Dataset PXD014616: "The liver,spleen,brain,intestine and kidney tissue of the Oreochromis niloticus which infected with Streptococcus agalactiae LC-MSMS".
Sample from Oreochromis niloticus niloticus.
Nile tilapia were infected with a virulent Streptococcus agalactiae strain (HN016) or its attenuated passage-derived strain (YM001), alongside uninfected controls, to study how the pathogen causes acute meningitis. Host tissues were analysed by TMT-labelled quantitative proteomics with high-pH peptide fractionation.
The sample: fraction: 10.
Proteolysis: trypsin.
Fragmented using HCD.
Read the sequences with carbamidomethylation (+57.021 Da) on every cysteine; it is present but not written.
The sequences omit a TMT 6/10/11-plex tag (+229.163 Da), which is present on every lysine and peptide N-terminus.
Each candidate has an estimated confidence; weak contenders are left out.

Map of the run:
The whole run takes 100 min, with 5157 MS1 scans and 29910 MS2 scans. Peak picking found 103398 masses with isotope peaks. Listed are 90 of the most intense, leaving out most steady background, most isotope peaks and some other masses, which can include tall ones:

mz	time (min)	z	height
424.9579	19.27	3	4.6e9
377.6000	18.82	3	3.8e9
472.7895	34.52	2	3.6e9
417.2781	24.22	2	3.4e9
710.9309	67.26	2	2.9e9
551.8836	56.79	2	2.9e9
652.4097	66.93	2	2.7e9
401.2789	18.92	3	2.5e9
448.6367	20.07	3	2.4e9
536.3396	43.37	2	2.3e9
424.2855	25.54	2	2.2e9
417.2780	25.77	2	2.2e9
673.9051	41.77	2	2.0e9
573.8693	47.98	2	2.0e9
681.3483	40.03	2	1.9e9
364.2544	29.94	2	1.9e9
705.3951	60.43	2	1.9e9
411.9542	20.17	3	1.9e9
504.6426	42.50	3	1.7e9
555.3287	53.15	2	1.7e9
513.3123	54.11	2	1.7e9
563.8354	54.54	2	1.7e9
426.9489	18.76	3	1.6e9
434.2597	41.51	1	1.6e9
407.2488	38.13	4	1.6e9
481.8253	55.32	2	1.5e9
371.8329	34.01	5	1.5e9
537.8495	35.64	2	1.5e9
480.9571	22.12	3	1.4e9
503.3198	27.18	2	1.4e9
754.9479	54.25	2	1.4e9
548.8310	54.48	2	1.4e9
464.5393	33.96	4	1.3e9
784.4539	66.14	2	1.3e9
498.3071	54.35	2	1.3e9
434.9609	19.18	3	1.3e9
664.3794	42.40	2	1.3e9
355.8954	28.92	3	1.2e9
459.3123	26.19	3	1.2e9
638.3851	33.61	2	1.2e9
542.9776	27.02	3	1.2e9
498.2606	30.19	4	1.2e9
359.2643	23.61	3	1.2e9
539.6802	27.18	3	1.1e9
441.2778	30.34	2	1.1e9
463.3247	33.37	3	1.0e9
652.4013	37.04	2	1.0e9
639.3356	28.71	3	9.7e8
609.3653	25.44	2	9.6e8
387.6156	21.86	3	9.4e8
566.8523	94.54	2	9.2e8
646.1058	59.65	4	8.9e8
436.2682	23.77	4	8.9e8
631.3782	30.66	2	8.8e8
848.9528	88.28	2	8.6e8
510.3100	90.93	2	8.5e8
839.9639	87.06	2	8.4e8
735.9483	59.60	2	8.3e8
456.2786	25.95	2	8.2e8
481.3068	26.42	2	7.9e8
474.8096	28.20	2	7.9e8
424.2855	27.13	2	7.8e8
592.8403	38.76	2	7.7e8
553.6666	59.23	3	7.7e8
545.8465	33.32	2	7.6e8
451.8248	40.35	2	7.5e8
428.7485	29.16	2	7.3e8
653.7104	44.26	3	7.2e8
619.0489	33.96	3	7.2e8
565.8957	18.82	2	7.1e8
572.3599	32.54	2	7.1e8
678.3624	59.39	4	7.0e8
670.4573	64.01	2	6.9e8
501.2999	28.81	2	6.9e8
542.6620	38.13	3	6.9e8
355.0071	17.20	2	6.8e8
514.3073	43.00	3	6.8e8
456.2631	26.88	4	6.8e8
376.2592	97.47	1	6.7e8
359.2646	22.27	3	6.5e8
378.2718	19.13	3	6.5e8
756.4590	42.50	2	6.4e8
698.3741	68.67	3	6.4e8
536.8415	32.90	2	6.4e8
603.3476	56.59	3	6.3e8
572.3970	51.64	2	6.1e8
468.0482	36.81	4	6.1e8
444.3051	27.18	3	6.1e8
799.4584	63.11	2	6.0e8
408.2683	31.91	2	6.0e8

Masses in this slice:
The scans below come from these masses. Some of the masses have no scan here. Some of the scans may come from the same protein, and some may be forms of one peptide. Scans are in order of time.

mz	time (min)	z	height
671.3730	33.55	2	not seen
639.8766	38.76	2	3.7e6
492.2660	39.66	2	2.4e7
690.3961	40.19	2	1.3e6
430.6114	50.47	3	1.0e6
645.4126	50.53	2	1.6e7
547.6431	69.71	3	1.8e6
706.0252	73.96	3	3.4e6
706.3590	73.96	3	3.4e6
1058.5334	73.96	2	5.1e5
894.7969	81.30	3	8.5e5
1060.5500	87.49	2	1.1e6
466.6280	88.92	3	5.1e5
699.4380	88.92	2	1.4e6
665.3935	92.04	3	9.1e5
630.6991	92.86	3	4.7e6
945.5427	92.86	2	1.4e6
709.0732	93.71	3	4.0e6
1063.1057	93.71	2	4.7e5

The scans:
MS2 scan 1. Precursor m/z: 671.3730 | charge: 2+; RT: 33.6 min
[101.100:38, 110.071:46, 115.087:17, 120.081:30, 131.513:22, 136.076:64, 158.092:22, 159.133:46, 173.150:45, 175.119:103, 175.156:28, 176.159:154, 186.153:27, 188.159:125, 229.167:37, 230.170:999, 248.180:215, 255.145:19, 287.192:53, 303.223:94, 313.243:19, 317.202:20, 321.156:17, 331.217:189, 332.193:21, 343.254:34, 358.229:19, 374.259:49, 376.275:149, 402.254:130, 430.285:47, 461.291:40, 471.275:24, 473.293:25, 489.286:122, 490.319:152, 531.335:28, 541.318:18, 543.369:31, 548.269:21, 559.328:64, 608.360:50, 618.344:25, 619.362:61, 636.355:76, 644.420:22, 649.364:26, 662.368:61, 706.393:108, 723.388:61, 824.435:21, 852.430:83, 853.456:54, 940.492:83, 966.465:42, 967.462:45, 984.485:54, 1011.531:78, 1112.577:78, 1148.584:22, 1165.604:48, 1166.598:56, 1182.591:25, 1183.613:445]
Leading candidate: TASFSENK
Match probability: 99%
Protein: ATP-citrate synthase (ACLY, I3IXL2)
Assigned peaks: tag ion 230.170, b1 331.217, y2 490.319, y1 376.275, b2 402.254, b3 489.286, y4 706.393, a1 303.223, y6 940.492, b6 852.430, y7 1011.531, b4 636.355, y3 619.362, b5 723.388, parent-H2O 2+ 662.368, y5 853.456, a4 608.360, a2 374.259, b7 13C 967.462, b7 966.465, a3 461.291, F immonium 120.081, b4-H2O 618.344, y2-NH3 473.293, b3-H2O 471.275, a6 824.435

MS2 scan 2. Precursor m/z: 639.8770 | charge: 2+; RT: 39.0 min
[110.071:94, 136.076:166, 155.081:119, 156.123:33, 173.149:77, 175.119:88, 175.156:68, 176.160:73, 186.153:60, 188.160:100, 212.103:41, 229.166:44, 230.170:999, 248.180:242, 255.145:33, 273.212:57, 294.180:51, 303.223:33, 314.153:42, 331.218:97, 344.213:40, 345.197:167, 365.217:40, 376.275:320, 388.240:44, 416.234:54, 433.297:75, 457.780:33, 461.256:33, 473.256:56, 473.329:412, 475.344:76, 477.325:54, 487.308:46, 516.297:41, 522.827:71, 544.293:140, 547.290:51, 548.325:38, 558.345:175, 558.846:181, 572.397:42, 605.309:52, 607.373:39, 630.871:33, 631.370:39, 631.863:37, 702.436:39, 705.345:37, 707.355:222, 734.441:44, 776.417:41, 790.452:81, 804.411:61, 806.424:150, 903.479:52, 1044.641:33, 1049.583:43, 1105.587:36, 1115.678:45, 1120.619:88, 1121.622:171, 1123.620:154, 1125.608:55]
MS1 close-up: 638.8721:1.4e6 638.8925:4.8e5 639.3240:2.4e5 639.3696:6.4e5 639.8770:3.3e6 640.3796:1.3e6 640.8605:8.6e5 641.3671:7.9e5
Leading candidate: DAGAYVPK
Match probability: 99%
Protein: a variant or close relative of ATP-citrate synthase (ACLY, I3IXL2)
Assigned peaks: tag ion 230.170, y2 473.329, y1 376.275, b5 707.355, b1 345.197, Y immonium 136.076, b6 806.424, b4 544.293, b3 473.256, b2 416.234, b7 903.479, a2 388.240, y3 572.397, a4 516.297, parent-H2O 2+ 13C 631.370, parent-H2O 2+ 630.871

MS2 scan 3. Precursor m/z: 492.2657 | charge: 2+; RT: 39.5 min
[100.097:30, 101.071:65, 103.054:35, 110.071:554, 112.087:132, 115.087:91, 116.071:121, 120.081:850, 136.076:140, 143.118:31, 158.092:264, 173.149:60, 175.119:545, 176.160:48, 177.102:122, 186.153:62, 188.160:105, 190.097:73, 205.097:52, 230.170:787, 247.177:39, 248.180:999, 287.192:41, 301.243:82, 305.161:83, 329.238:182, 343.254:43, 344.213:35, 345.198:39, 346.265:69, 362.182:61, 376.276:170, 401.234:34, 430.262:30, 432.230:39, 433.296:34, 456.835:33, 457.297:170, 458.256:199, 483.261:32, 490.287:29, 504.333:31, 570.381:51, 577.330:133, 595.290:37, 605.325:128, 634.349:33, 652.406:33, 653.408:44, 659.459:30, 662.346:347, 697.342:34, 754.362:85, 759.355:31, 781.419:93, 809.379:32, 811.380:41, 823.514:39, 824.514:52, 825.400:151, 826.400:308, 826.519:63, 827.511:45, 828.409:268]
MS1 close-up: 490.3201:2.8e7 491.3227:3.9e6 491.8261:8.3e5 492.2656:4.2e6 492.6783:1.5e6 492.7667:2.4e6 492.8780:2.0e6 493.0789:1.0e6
Leading candidate: GGGGFGFR
Match probability: 99%
Protein: Eukaryotic translation initiation factor 4H (EIF4H, A0A669ENM1)
Assigned peaks: F immonium 120.081, tag ion 230.170, y1 175.119, b6 662.346, y1-NH3 158.092, b4 458.256, a5 577.330, R-NH3 immonium 112.087, b5 605.325, y2-NH3 305.161, y3-NH3 362.182, b1 287.192, b2 344.213, b3 401.234, y7 697.342, a6 634.349, parent-H2O 2+ 483.261, a4 430.262

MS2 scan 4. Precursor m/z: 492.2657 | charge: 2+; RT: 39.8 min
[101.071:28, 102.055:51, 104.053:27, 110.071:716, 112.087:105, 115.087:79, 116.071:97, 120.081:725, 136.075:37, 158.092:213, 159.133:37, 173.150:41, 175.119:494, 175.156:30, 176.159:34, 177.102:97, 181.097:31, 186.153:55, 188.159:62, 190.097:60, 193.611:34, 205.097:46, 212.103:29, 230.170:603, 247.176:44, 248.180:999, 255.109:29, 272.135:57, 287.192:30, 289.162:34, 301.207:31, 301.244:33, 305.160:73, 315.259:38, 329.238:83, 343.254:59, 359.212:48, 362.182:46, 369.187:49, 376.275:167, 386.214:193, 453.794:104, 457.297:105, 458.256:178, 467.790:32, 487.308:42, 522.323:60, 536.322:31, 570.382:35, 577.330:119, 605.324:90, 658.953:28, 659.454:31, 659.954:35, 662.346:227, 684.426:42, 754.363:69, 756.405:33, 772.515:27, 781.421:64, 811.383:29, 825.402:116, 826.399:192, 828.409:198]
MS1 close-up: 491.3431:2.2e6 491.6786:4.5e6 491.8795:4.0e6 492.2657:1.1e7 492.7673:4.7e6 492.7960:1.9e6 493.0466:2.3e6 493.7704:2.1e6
Same precursor as scan 3 and at about the same time. Shared peaks include that scan's b1, b4, b5, b6 and y1.
Leading candidate: GGGGFGFR
Match probability: 99%
Protein: Eukaryotic translation initiation factor 4H (EIF4H, A0A669ENM1)
Assigned peaks: F immonium 120.081, tag ion 230.170, y1 175.119, b6 662.346, y1-NH3 158.092, b4 458.256, a5 577.330, R-NH3 immonium 112.087, b5 605.324, y2-NH3 305.160, y3-NH3 362.182, b1 287.192

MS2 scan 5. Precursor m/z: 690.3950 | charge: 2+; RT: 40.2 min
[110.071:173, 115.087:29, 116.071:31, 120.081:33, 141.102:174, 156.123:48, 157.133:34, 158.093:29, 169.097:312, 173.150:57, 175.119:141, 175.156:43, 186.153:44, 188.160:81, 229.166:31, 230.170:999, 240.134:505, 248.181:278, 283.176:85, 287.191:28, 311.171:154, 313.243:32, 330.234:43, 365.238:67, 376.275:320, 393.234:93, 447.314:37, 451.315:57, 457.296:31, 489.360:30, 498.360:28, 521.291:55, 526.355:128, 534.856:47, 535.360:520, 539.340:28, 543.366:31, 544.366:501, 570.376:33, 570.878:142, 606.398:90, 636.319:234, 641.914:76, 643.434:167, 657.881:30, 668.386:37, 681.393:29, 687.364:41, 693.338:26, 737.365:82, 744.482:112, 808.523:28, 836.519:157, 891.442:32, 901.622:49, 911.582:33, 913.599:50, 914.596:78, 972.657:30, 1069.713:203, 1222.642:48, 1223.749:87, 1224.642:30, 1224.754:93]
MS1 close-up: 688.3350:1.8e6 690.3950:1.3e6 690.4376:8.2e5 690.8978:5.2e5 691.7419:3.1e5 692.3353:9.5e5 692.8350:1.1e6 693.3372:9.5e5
Leading candidate: YQDTPGIK
Match probability: 90%
Protein: a variant or close relative of ATP-citrate synthase (ACLY, I3IXL2)
Assigned peaks: tag ion 230.170, y1 376.275, b3 636.319, y4 643.434, y5 744.482, b1 393.234, b4 737.365, a1 365.238, b2 521.291, b6 891.442, y2 489.360, parent-H2O 2+ 681.393

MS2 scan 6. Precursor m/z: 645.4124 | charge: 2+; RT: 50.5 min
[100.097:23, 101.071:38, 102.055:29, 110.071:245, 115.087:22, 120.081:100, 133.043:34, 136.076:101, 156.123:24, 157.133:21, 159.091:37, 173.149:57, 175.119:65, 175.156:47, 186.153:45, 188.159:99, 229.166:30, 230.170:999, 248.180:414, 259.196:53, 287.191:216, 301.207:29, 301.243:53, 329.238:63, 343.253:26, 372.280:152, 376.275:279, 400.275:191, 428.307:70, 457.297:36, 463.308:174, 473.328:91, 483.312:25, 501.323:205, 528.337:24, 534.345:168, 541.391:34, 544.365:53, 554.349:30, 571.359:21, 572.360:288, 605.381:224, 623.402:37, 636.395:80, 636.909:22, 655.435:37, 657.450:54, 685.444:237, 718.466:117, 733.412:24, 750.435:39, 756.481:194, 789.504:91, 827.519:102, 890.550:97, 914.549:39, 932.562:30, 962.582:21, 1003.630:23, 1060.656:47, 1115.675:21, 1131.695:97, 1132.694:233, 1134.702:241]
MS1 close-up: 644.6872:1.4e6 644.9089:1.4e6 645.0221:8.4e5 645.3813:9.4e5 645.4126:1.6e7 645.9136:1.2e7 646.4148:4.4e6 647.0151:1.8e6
Leading candidate: GLTALAASK
Match probability: 99%
Protein: Nucleolar protein 56 (NOP56, I3KX47)
Assigned peaks: tag ion 230.170, b4 572.360, y1 376.275, b5 685.444, y4 605.381, b1 287.191, b3 501.323, b6 756.481, b2 400.275, y2 463.308, y3 534.345, a2 372.280, y5 718.466, b7 827.519, y7 890.550, y6 789.504, a3 473.328, a5 657.450, a1 259.196, a4 544.365, b8 914.549, b4-H2O 554.349, b3-H2O 483.312, y8 1003.630

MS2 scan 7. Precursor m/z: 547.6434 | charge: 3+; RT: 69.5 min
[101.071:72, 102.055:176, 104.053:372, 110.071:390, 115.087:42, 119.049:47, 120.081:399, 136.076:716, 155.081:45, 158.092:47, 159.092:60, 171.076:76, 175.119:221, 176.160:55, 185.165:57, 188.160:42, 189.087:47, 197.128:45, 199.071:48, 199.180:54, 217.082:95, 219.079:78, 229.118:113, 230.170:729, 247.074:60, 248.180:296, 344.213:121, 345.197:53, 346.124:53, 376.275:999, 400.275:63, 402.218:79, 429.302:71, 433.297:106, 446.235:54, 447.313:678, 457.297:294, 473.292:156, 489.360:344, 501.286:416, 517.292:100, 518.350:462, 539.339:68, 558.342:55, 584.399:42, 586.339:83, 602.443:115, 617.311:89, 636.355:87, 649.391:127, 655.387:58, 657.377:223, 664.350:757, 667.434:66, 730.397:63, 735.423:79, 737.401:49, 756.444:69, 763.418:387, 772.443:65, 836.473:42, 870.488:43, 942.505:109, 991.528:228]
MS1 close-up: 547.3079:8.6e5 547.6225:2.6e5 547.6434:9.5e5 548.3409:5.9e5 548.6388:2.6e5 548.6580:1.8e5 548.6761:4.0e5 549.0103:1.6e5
Leading candidate: DGVYVLDMAAK with an M+1 precursor
Match probability: 99%
Protein: ATP-citrate synthase (ACLY, I3IXL2)
Assigned peaks: y1 376.275, b4 664.350, tag ion 230.170, Y immonium 136.076, y2 447.313, y3 518.350, b3 501.286, b5 763.418, M immonium 104.053, b7 991.528, a3 473.292, y4 649.391, internal-LD 229.118, a4 636.355, b2 402.218, a5 735.423, internal-DM-CO 219.079, y2-H2O 429.302, internal-DM 247.074, b1 345.197

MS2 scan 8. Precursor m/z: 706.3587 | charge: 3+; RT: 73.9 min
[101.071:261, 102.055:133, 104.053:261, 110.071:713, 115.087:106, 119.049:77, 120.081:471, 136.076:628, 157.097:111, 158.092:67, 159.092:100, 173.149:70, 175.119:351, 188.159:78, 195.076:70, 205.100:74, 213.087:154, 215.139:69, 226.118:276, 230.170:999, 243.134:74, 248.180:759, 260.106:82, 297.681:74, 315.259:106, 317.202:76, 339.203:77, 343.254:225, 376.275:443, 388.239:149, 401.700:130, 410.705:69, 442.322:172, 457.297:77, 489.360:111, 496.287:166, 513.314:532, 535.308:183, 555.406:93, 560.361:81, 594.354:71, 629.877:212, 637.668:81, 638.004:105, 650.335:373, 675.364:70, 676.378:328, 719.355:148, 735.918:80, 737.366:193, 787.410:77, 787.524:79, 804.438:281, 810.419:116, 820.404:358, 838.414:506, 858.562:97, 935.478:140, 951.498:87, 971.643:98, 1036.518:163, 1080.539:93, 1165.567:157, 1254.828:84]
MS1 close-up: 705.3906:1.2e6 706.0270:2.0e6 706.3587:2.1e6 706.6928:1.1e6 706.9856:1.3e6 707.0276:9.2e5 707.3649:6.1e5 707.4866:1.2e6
Leading candidate: SAFDSTIETMQYPQIR with an M+1 precursor
Match probability: 99%
Protein: ATP-citrate synthase (ACLY, I3IXL2)
Assigned peaks: tag ion 230.170, Y immonium 136.076, y4 513.314, b6 838.414, F immonium 120.081, b4 650.335, b6-H2O 820.404, y1 175.119, y5 676.378, y6 804.438, internal-PQ 226.118, M immonium 104.053, Q immonium 101.071, b5 737.366, b3 535.308, y4-NH3 496.287, y8 1036.518, y9 1165.567, b2 388.239, b5-H2O 719.355, y7 935.478, E immonium 102.055, a6 810.419, b8 1080.539, b7 951.498, internal-MQ 260.106, y6-NH3 787.410, internal-PQI 339.203, b1 317.202, internal-IE 243.134, internal-TI 215.139, y1-NH3 158.092

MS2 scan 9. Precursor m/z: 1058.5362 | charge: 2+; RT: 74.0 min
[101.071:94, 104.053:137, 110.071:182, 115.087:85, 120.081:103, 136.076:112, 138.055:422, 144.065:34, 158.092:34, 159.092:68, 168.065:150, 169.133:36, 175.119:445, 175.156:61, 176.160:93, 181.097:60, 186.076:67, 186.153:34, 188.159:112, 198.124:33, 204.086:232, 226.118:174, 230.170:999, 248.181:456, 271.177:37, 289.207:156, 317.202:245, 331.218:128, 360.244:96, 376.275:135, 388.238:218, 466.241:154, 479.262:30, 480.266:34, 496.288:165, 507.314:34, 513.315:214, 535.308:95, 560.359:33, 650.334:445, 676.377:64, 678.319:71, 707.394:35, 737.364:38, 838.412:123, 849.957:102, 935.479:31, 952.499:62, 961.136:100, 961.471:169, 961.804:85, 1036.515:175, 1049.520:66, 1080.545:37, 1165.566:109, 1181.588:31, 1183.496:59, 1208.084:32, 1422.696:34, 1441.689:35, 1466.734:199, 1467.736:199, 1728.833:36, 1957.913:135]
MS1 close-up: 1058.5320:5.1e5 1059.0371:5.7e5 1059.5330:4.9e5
Leading candidate: SAFDSTIETMQYPQIR
Match probability: 99%
Protein: ATP-citrate synthase (ACLY, I3IXL2)
Assigned peaks: tag ion 230.170, b4 650.334, y1 175.119, b1 317.202, b2 388.238, y4 513.315, y12 13C 1467.736, y12 1466.734, y8 1036.515, internal-PQ 226.118, y4-NH3 496.288, a1 289.207, M immonium 104.053, b6 838.412, Y immonium 136.076, y9 1165.566, F immonium 120.081, a2 360.244, b3 535.308, Q immonium 101.071, parent-H2O 2+ 1049.520, y5 676.377, b5 737.364, b8 1080.545, y2-NH3 271.177, y14 1728.833, a3 507.314, y1-NH3 158.092, internal-PQ-CO 198.124, b9 1181.588, y7 935.479

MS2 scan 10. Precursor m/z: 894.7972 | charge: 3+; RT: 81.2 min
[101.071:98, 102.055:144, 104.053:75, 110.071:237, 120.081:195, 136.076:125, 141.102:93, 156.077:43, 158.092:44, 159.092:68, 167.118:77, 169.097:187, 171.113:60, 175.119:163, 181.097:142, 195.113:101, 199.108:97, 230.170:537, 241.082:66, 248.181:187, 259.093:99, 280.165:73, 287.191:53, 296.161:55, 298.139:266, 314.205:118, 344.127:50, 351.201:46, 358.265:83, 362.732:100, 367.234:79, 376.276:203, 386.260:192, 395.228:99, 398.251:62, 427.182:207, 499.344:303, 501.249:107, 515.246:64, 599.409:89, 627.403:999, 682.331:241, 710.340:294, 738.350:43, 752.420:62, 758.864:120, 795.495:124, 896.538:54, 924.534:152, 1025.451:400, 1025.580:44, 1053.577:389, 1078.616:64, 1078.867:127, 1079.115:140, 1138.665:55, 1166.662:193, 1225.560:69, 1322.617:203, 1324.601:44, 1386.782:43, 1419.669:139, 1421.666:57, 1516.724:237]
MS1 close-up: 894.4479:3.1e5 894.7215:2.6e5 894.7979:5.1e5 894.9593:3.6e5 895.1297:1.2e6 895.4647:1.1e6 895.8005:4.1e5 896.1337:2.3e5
Leading candidate: GVIQPAEELPPPTVPMDYSWAR
Match probability: 99%
Protein: ATP-citrate synthase (ACLY, I3IXL2)
Assigned peaks: b4 627.403, tag ion 230.170, y8 1025.451, b8 1053.577, b3 499.344, y12 2+ 710.340, internal-PAE 298.139, y5 682.331, y13 1516.724, internal-PAEE 427.182, y11 1322.617, b9 1166.662, b2 386.260, internal-PA 169.097, y1 175.119, b7 924.534, E immonium 102.055, internal-PT-H2O 181.097, y12 1419.669, Y immonium 136.076, b6 795.495, y13 2+ 758.864, internal-PP 195.113, internal-PPTV 395.228, internal-EE 259.093, Q immonium 101.071, internal-PT 199.108, internal-PA-CO 141.102, a4 599.409, a2 358.265, internal-PP-CO 167.118, M immonium 104.053, y10 1225.560, W immonium 159.092, internal-EE-H2O 241.082, internal-PT-CO 171.113, a9 1138.665, internal-PPT 296.161, a7 896.538, b1 287.191, internal-PMD 344.127, a8 1025.580, y1-NH3 158.092

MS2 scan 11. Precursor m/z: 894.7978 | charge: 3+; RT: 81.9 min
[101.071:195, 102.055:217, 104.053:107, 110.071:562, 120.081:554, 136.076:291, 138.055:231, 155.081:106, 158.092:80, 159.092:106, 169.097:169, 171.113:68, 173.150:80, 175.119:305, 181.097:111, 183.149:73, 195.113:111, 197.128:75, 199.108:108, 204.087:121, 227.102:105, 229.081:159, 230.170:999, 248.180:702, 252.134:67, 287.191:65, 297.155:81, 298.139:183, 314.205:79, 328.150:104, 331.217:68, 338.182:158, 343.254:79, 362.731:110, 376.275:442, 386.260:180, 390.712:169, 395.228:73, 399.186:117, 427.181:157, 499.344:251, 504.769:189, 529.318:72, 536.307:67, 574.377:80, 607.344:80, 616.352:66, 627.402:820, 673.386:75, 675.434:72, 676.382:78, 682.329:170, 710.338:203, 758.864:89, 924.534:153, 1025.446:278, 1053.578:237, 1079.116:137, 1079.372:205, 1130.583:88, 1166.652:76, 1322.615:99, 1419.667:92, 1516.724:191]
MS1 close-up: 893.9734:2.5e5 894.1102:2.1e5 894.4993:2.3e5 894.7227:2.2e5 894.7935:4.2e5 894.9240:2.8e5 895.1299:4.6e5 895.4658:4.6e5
The same precursor as scan 10. Shared peaks include scan 10's y1, y5, y8, y11, y12, y12 2+, y13 and y13 2+.
Leading candidate: GVIQPAEELPPPTVPMDYSWAR
Match probability: 99%
Protein: ATP-citrate synthase (ACLY, I3IXL2)
Assigned peaks: tag ion 230.170, b4 627.402, y1 175.119, Y immonium 136.076, y8 1025.446, b3 499.344, b8 1053.578, E immonium 102.055, y12 2+ 710.338, Q immonium 101.071, y13 1516.724, internal-PAE 298.139, b2 386.260, y5 682.329, internal-PAEE 427.181, b7 924.534, y6 2+ 399.186, M immonium 104.053, W immonium 159.092, y11 1322.615, y12 1419.667, y13 2+ 758.864, internal-QPA 297.155, y1-NH3 158.092, b9 1166.652, internal-PPTV 395.228, b1 287.191

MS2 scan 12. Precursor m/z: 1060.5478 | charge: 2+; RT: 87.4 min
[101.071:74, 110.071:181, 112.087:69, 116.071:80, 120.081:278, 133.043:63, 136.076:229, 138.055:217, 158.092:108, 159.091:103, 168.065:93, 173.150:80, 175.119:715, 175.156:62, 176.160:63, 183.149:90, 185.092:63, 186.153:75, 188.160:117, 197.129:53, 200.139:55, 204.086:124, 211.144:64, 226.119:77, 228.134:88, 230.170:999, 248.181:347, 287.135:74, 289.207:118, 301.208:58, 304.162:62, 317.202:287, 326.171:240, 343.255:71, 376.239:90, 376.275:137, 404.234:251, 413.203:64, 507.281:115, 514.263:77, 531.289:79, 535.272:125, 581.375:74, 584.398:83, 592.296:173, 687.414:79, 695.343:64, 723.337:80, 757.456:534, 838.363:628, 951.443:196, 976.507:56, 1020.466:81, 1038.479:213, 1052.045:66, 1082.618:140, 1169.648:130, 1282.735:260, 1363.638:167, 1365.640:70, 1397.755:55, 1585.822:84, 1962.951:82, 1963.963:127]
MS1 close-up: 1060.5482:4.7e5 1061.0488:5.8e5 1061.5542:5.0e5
Leading candidate: SSMGMDISPIDLINIER
Match probability: 99%
Protein: Nucleolar protein 56 (NOP56, I3KX47)
Assigned peaks: tag ion 230.170, y1 175.119, b6 838.363, y6 757.456, b1 317.202, y11 1282.735, b2 404.234, internal-PID 326.171, b8 1038.479, b7 951.443, b4 592.296, b11 1363.638, y9 1082.618, y10 1169.648, b3 535.272, a1 289.207, a3 507.281, y1-NH3 158.092, a2 376.239, internal-PI-CO 183.149, internal-IN 228.134, y14 1585.822, b8-H2O 1020.466, b5 723.337, y4 531.289, y4-NH3 514.263, y2-NH3 287.135, R-NH3 immonium 112.087, parent-NH3 2+ 1052.045, internal-PI 211.144, internal-DISP 413.203, a5 695.343, internal-SP 185.092, y2 304.162, internal-IN-CO 200.139, y12 1397.755

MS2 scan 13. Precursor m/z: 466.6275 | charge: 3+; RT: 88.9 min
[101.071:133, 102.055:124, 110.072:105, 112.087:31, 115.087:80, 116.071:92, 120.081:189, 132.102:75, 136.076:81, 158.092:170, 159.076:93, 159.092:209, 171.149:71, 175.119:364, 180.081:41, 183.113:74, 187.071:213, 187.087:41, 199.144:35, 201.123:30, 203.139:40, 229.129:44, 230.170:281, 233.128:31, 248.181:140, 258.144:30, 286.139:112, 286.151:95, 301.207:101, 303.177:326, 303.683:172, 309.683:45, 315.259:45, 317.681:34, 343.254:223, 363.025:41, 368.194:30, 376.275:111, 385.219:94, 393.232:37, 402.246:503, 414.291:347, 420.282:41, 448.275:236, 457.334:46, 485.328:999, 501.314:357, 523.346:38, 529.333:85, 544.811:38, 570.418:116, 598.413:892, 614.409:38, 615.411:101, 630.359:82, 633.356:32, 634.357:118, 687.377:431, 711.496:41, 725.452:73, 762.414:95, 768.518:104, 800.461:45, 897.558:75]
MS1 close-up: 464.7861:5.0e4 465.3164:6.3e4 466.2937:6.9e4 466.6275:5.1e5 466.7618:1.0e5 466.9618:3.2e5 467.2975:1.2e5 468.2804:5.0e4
Leading candidate: LAALIGEVVGAR
Match probability: 99%
Protein: Nucleolar protein 56 (NOP56, I3KX47)
Assigned peaks: b3 485.328, b4 598.413, y4 402.246, y7 687.377, y1 175.119, y5 501.314, b2 414.291, y3 303.177, tag ion 230.170, y9-H2O 2+ 448.275, b1 343.254, internal-GE 187.071, y1-NH3 158.092, E immonium 102.055, a4 570.418, internal-GEV 286.139, b6 768.518, y3-NH3 286.151, y4-NH3 385.219, internal-GE-CO 159.076, y6 630.359, b7 897.558, internal-VV-CO 171.149, a3 457.334, y8 800.461, a1 315.259, y2-NH3 229.129, b5 711.496, internal-VV 199.144, R-NH3 immonium 112.087

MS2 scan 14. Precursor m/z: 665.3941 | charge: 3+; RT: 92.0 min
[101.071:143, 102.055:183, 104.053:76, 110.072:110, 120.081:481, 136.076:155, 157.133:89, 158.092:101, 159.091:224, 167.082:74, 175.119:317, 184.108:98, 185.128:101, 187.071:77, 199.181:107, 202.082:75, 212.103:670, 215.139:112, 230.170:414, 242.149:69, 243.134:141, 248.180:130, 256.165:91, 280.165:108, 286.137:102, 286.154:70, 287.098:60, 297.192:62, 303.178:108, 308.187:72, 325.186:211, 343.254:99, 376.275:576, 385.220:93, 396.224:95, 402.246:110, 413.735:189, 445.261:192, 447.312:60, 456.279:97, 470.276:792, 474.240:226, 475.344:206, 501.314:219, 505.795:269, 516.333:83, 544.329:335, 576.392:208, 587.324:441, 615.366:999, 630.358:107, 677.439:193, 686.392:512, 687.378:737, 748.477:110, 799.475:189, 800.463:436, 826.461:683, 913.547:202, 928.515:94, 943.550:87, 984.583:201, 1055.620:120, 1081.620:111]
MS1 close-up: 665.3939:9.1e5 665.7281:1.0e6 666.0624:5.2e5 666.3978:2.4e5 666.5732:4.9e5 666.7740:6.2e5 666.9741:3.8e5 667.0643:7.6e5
Compared with scan 13, this peptide measures about 596.30 Da heavier. Shared peaks include that scan's y1, y3, y4, y5, y6, y7 and y8. Moved by the same mass: scan 13's b3 to 1081.620 (b9 here).
Leading candidate: SQVAPNLAALIGEVVGAR
Match probability: 99%
Protein: Nucleolar protein 56 (NOP56, I3KX47)
Assigned peaks: b4 615.366, y7 687.378, b6 826.461, y8 800.463, tag ion 230.170, b3 544.329, y1 175.119, y5 501.314, internal-PNL 325.186, y9 913.547, y10 984.583, b2 445.261, E immonium 102.055, Q immonium 101.071, y11 1055.620, b9 1081.620, y4 402.246, y3 303.178, y6 630.358, internal-GEV 286.137, y1-NH3 158.092, internal-QVAP 396.224, y4-NH3 385.220, internal-LAA 256.165, a3 516.333, y3-NH3 286.154

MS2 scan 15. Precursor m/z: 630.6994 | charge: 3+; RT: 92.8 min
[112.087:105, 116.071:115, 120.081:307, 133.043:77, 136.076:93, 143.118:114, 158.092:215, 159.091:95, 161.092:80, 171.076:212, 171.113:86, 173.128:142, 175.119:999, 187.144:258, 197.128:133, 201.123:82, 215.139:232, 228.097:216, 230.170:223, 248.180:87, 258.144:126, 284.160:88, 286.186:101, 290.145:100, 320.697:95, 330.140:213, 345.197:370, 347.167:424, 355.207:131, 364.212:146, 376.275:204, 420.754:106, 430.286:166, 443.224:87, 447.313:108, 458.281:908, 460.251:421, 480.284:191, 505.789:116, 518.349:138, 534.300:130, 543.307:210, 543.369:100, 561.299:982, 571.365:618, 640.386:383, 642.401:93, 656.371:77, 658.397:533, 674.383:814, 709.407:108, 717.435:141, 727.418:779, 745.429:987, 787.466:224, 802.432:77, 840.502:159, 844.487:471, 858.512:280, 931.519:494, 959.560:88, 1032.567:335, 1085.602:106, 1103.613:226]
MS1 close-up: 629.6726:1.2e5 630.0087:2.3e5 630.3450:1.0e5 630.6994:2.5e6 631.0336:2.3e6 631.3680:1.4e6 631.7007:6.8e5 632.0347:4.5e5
Leading candidate: DLISSLTSGLLTIGDR
Match probability: 99%
Protein: ATP-citrate synthase (ACLY, I3IXL2)
Assigned peaks: y1 175.119, b5 745.429, y5 561.299, b2 458.281, y6 674.383, b5-H2O 727.418, b3 571.365, b4 658.397, y9 931.519, y8 844.487, y3 347.167, y4 460.251, b4-H2O 640.386, b1 345.197, y10 1032.567, b6 858.512, internal-LT-CO 187.144, internal-LT 215.139, b9 1103.613, y7 787.466, tag ion 230.170, y1-NH3 158.092, y3-NH3 330.140, a2 430.286, b6-H2O 840.502, internal-IS-CO 173.128, a5 717.435, internal-LT-H2O 197.128, internal-SGL 258.144, internal-GL-CO 143.118, b9-H2O 1085.602, R-NH3 immonium 112.087, a3 543.369, y2 290.145, b7 959.560, y4-NH3 443.224, internal-GL 171.113, internal-IS 201.123, y6-H2O 656.371

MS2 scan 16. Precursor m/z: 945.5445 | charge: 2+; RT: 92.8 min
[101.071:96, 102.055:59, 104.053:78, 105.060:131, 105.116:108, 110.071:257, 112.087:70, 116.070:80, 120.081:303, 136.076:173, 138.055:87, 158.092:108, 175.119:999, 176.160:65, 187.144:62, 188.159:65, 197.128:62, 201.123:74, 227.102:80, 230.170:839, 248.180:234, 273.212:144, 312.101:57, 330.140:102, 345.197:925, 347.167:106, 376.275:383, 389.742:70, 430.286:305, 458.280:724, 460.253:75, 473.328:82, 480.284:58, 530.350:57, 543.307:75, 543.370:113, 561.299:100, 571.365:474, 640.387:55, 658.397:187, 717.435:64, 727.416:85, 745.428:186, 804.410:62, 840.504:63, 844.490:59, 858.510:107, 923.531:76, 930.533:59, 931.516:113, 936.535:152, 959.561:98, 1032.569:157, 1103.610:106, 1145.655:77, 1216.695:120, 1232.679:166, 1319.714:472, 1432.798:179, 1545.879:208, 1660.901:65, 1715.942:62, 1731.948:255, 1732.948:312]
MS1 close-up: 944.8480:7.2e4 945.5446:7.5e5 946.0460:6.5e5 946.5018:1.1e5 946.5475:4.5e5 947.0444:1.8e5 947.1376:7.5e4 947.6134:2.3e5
The same neutral mass as scan 15, at another charge and at about the same time. The peaks in common include that scan's b9, y1, y3, y4, y5, y8, y9 and y10.
Leading candidate: DLISSLTSGLLTIGDR
Match probability: 99%
Protein: ATP-citrate synthase (ACLY, I3IXL2)
Assigned peaks: y1 175.119, b1 345.197, tag ion 230.170, b2 458.280, b3 571.365, y13 1319.714, a2 430.286, y15 1545.879, b4 658.397, b5 745.428, y14 1432.798, y12 1232.679, y10 1032.569, parent-H2O 2+ 936.535, b10 1216.695, a3 543.370, y9 931.516, y1-NH3 158.092, b6 858.510, y3 347.167, b9 1103.610, y3-NH3 330.140, y5 561.299, b7 959.561, b5-H2O 727.416, y11 1145.655, y4 460.253, internal-IS 201.123, R-NH3 immonium 112.087, a5 717.435, b6-H2O 840.504, b15 1715.942, y8 844.490, b4-H2O 640.387

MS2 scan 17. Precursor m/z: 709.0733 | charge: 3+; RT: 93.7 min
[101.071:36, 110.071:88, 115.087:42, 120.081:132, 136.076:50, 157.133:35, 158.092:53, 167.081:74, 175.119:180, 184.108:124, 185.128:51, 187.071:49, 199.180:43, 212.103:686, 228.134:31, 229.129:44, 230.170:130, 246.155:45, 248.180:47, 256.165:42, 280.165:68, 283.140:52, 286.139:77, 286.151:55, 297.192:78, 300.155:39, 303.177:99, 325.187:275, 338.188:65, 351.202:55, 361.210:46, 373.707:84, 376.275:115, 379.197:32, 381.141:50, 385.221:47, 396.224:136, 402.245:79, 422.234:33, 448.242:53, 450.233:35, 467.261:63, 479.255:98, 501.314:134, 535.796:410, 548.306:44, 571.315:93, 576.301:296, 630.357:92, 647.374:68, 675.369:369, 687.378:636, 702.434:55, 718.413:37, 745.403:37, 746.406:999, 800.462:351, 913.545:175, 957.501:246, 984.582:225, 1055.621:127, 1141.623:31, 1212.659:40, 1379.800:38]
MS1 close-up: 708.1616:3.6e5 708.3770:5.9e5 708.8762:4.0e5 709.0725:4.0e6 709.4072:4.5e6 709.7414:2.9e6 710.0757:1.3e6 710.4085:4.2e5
Against scan 14, the neutral mass is about 131.04 Da heavier. Recurring here: scan 14's y4, y5, y6, y7, y8, y9, y10 and y11. Shifted by that mass: that scan's b2 to 576.301 (b3 here), b3 to 675.369 (b4 here), b4 to 746.406 (b5 here), b6 to 957.501 (b7 here), b9 to 1212.659 (b10 here).
Leading candidate: MSQVAPNLAALIGEVVGAR
Match probability: 99%
Protein: Nucleolar protein 56 (NOP56, I3KX47)
Assigned peaks: b5 746.406, internal-PN 212.103, y7 687.378, b4 675.369, y8 800.462, b3 576.301, internal-PNL 325.187, b7 957.501, y10 984.582, y1 175.119, y9 913.545, internal-QVAP 396.224, y5 501.314, tag ion 230.170, y11 1055.621, internal-PN-CO 184.108, y3 303.177, y6 630.357, y4 402.245, internal-GEV 286.139, a4 647.374, internal-PNLAA 467.261, y3-NH3 286.151, y1-NH3 158.092, b2 448.242, internal-APN 283.140, internal-LA 185.128, internal-GE 187.071, y4-NH3 385.221, b1 361.210, y2 246.155, a3 548.306, y2-NH3 229.129, internal-LAA 256.165, b10 1212.659, internal-IGE 300.155, y14 1379.800, a5 718.413, Q immonium 101.071, internal-LA-CO 157.133, b9 1141.623, internal-QV 228.134

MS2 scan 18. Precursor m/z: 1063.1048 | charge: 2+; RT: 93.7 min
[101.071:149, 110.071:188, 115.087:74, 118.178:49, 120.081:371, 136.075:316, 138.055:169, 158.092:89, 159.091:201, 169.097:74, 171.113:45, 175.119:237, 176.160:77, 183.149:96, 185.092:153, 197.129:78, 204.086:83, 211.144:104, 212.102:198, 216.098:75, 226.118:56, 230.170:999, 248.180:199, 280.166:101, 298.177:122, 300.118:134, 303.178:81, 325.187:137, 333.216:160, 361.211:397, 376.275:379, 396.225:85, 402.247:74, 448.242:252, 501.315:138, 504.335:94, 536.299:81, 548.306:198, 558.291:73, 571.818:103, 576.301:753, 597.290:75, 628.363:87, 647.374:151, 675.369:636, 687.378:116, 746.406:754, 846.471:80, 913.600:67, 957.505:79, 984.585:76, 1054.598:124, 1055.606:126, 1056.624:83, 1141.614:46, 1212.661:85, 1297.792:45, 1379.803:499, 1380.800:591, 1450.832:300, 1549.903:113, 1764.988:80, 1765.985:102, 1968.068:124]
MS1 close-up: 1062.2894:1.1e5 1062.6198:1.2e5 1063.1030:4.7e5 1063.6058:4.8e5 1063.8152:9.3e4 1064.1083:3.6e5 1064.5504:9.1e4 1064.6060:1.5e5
The same neutral mass as scan 17, at another charge and at about the same time. Recurring here: scan 17's b10, y1, y3, y4, y5, y7, y10 and y14.
Leading candidate: MSQVAPNLAALIGEVVGAR
Match probability: 99%
Protein: Nucleolar protein 56 (NOP56, I3KX47)
Assigned peaks: tag ion 230.170, b5 746.406, b3 576.301, b4 675.369, y14 13C 1380.800, y14 1379.803, b1 361.211, y15 1450.832, b2 448.242, y1 175.119, a3 548.306, internal-PN 212.102, a1 333.216, a4 647.374, Q immonium 101.071, y5 501.315, internal-PNL 325.187, parent-NH3 2+ 1054.598, y7 687.378, y16 1549.903, y18 13C 1765.985, y1-NH3 158.092, internal-QVAP 396.225, b10 1212.661, y3 303.178, y18 1764.988, b7 957.505, y10 984.585, internal-SQ 216.098, internal-AP 169.097, y4 402.247, b3-H2O 558.291, b9 1141.614, internal-VA 171.113

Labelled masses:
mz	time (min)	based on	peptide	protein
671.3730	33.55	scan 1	TASFSENK	ACLY
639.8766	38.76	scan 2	DAGAYVPK	a variant or close relative of ACLY
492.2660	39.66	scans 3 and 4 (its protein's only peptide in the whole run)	GGGGFGFR	EIF4H (rests on one peptide)
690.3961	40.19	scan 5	YQDTPGIK	a variant or close relative of ACLY
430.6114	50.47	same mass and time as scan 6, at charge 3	GLTALAASK	NOP56
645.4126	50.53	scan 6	GLTALAASK	NOP56
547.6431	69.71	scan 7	DGVYVLDMAAK with an M+1 precursor	ACLY
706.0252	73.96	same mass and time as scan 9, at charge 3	SAFDSTIETMQYPQIR	ACLY
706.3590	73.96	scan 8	SAFDSTIETMQYPQIR with an M+1 precursor	ACLY
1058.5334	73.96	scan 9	SAFDSTIETMQYPQIR	ACLY
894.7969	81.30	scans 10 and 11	GVIQPAEELPPPTVPMDYSWAR	ACLY
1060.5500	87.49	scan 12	SSMGMDISPIDLINIER	NOP56
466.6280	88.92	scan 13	LAALIGEVVGAR	NOP56
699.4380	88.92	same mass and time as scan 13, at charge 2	LAALIGEVVGAR	NOP56
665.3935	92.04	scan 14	SQVAPNLAALIGEVVGAR	NOP56
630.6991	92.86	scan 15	DLISSLTSGLLTIGDR	ACLY
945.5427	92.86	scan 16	DLISSLTSGLLTIGDR	ACLY
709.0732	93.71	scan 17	MSQVAPNLAALIGEVVGAR	NOP56
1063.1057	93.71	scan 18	MSQVAPNLAALIGEVVGAR	NOP56

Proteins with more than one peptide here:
- Scans 1, 2, 5, 7, 8, 9, 10, 11, 15 and 16: 7 peptides of ATP-citrate synthase (ACLY, I3IXL2) or of its close relatives.
- Scans 6, 12, 13, 14, 17 and 18: 5 peptides of Nucleolar protein 56 (NOP56, I3KX47). These scans cover residues 136-144, 251-267 and 290-308 of its 571 residues.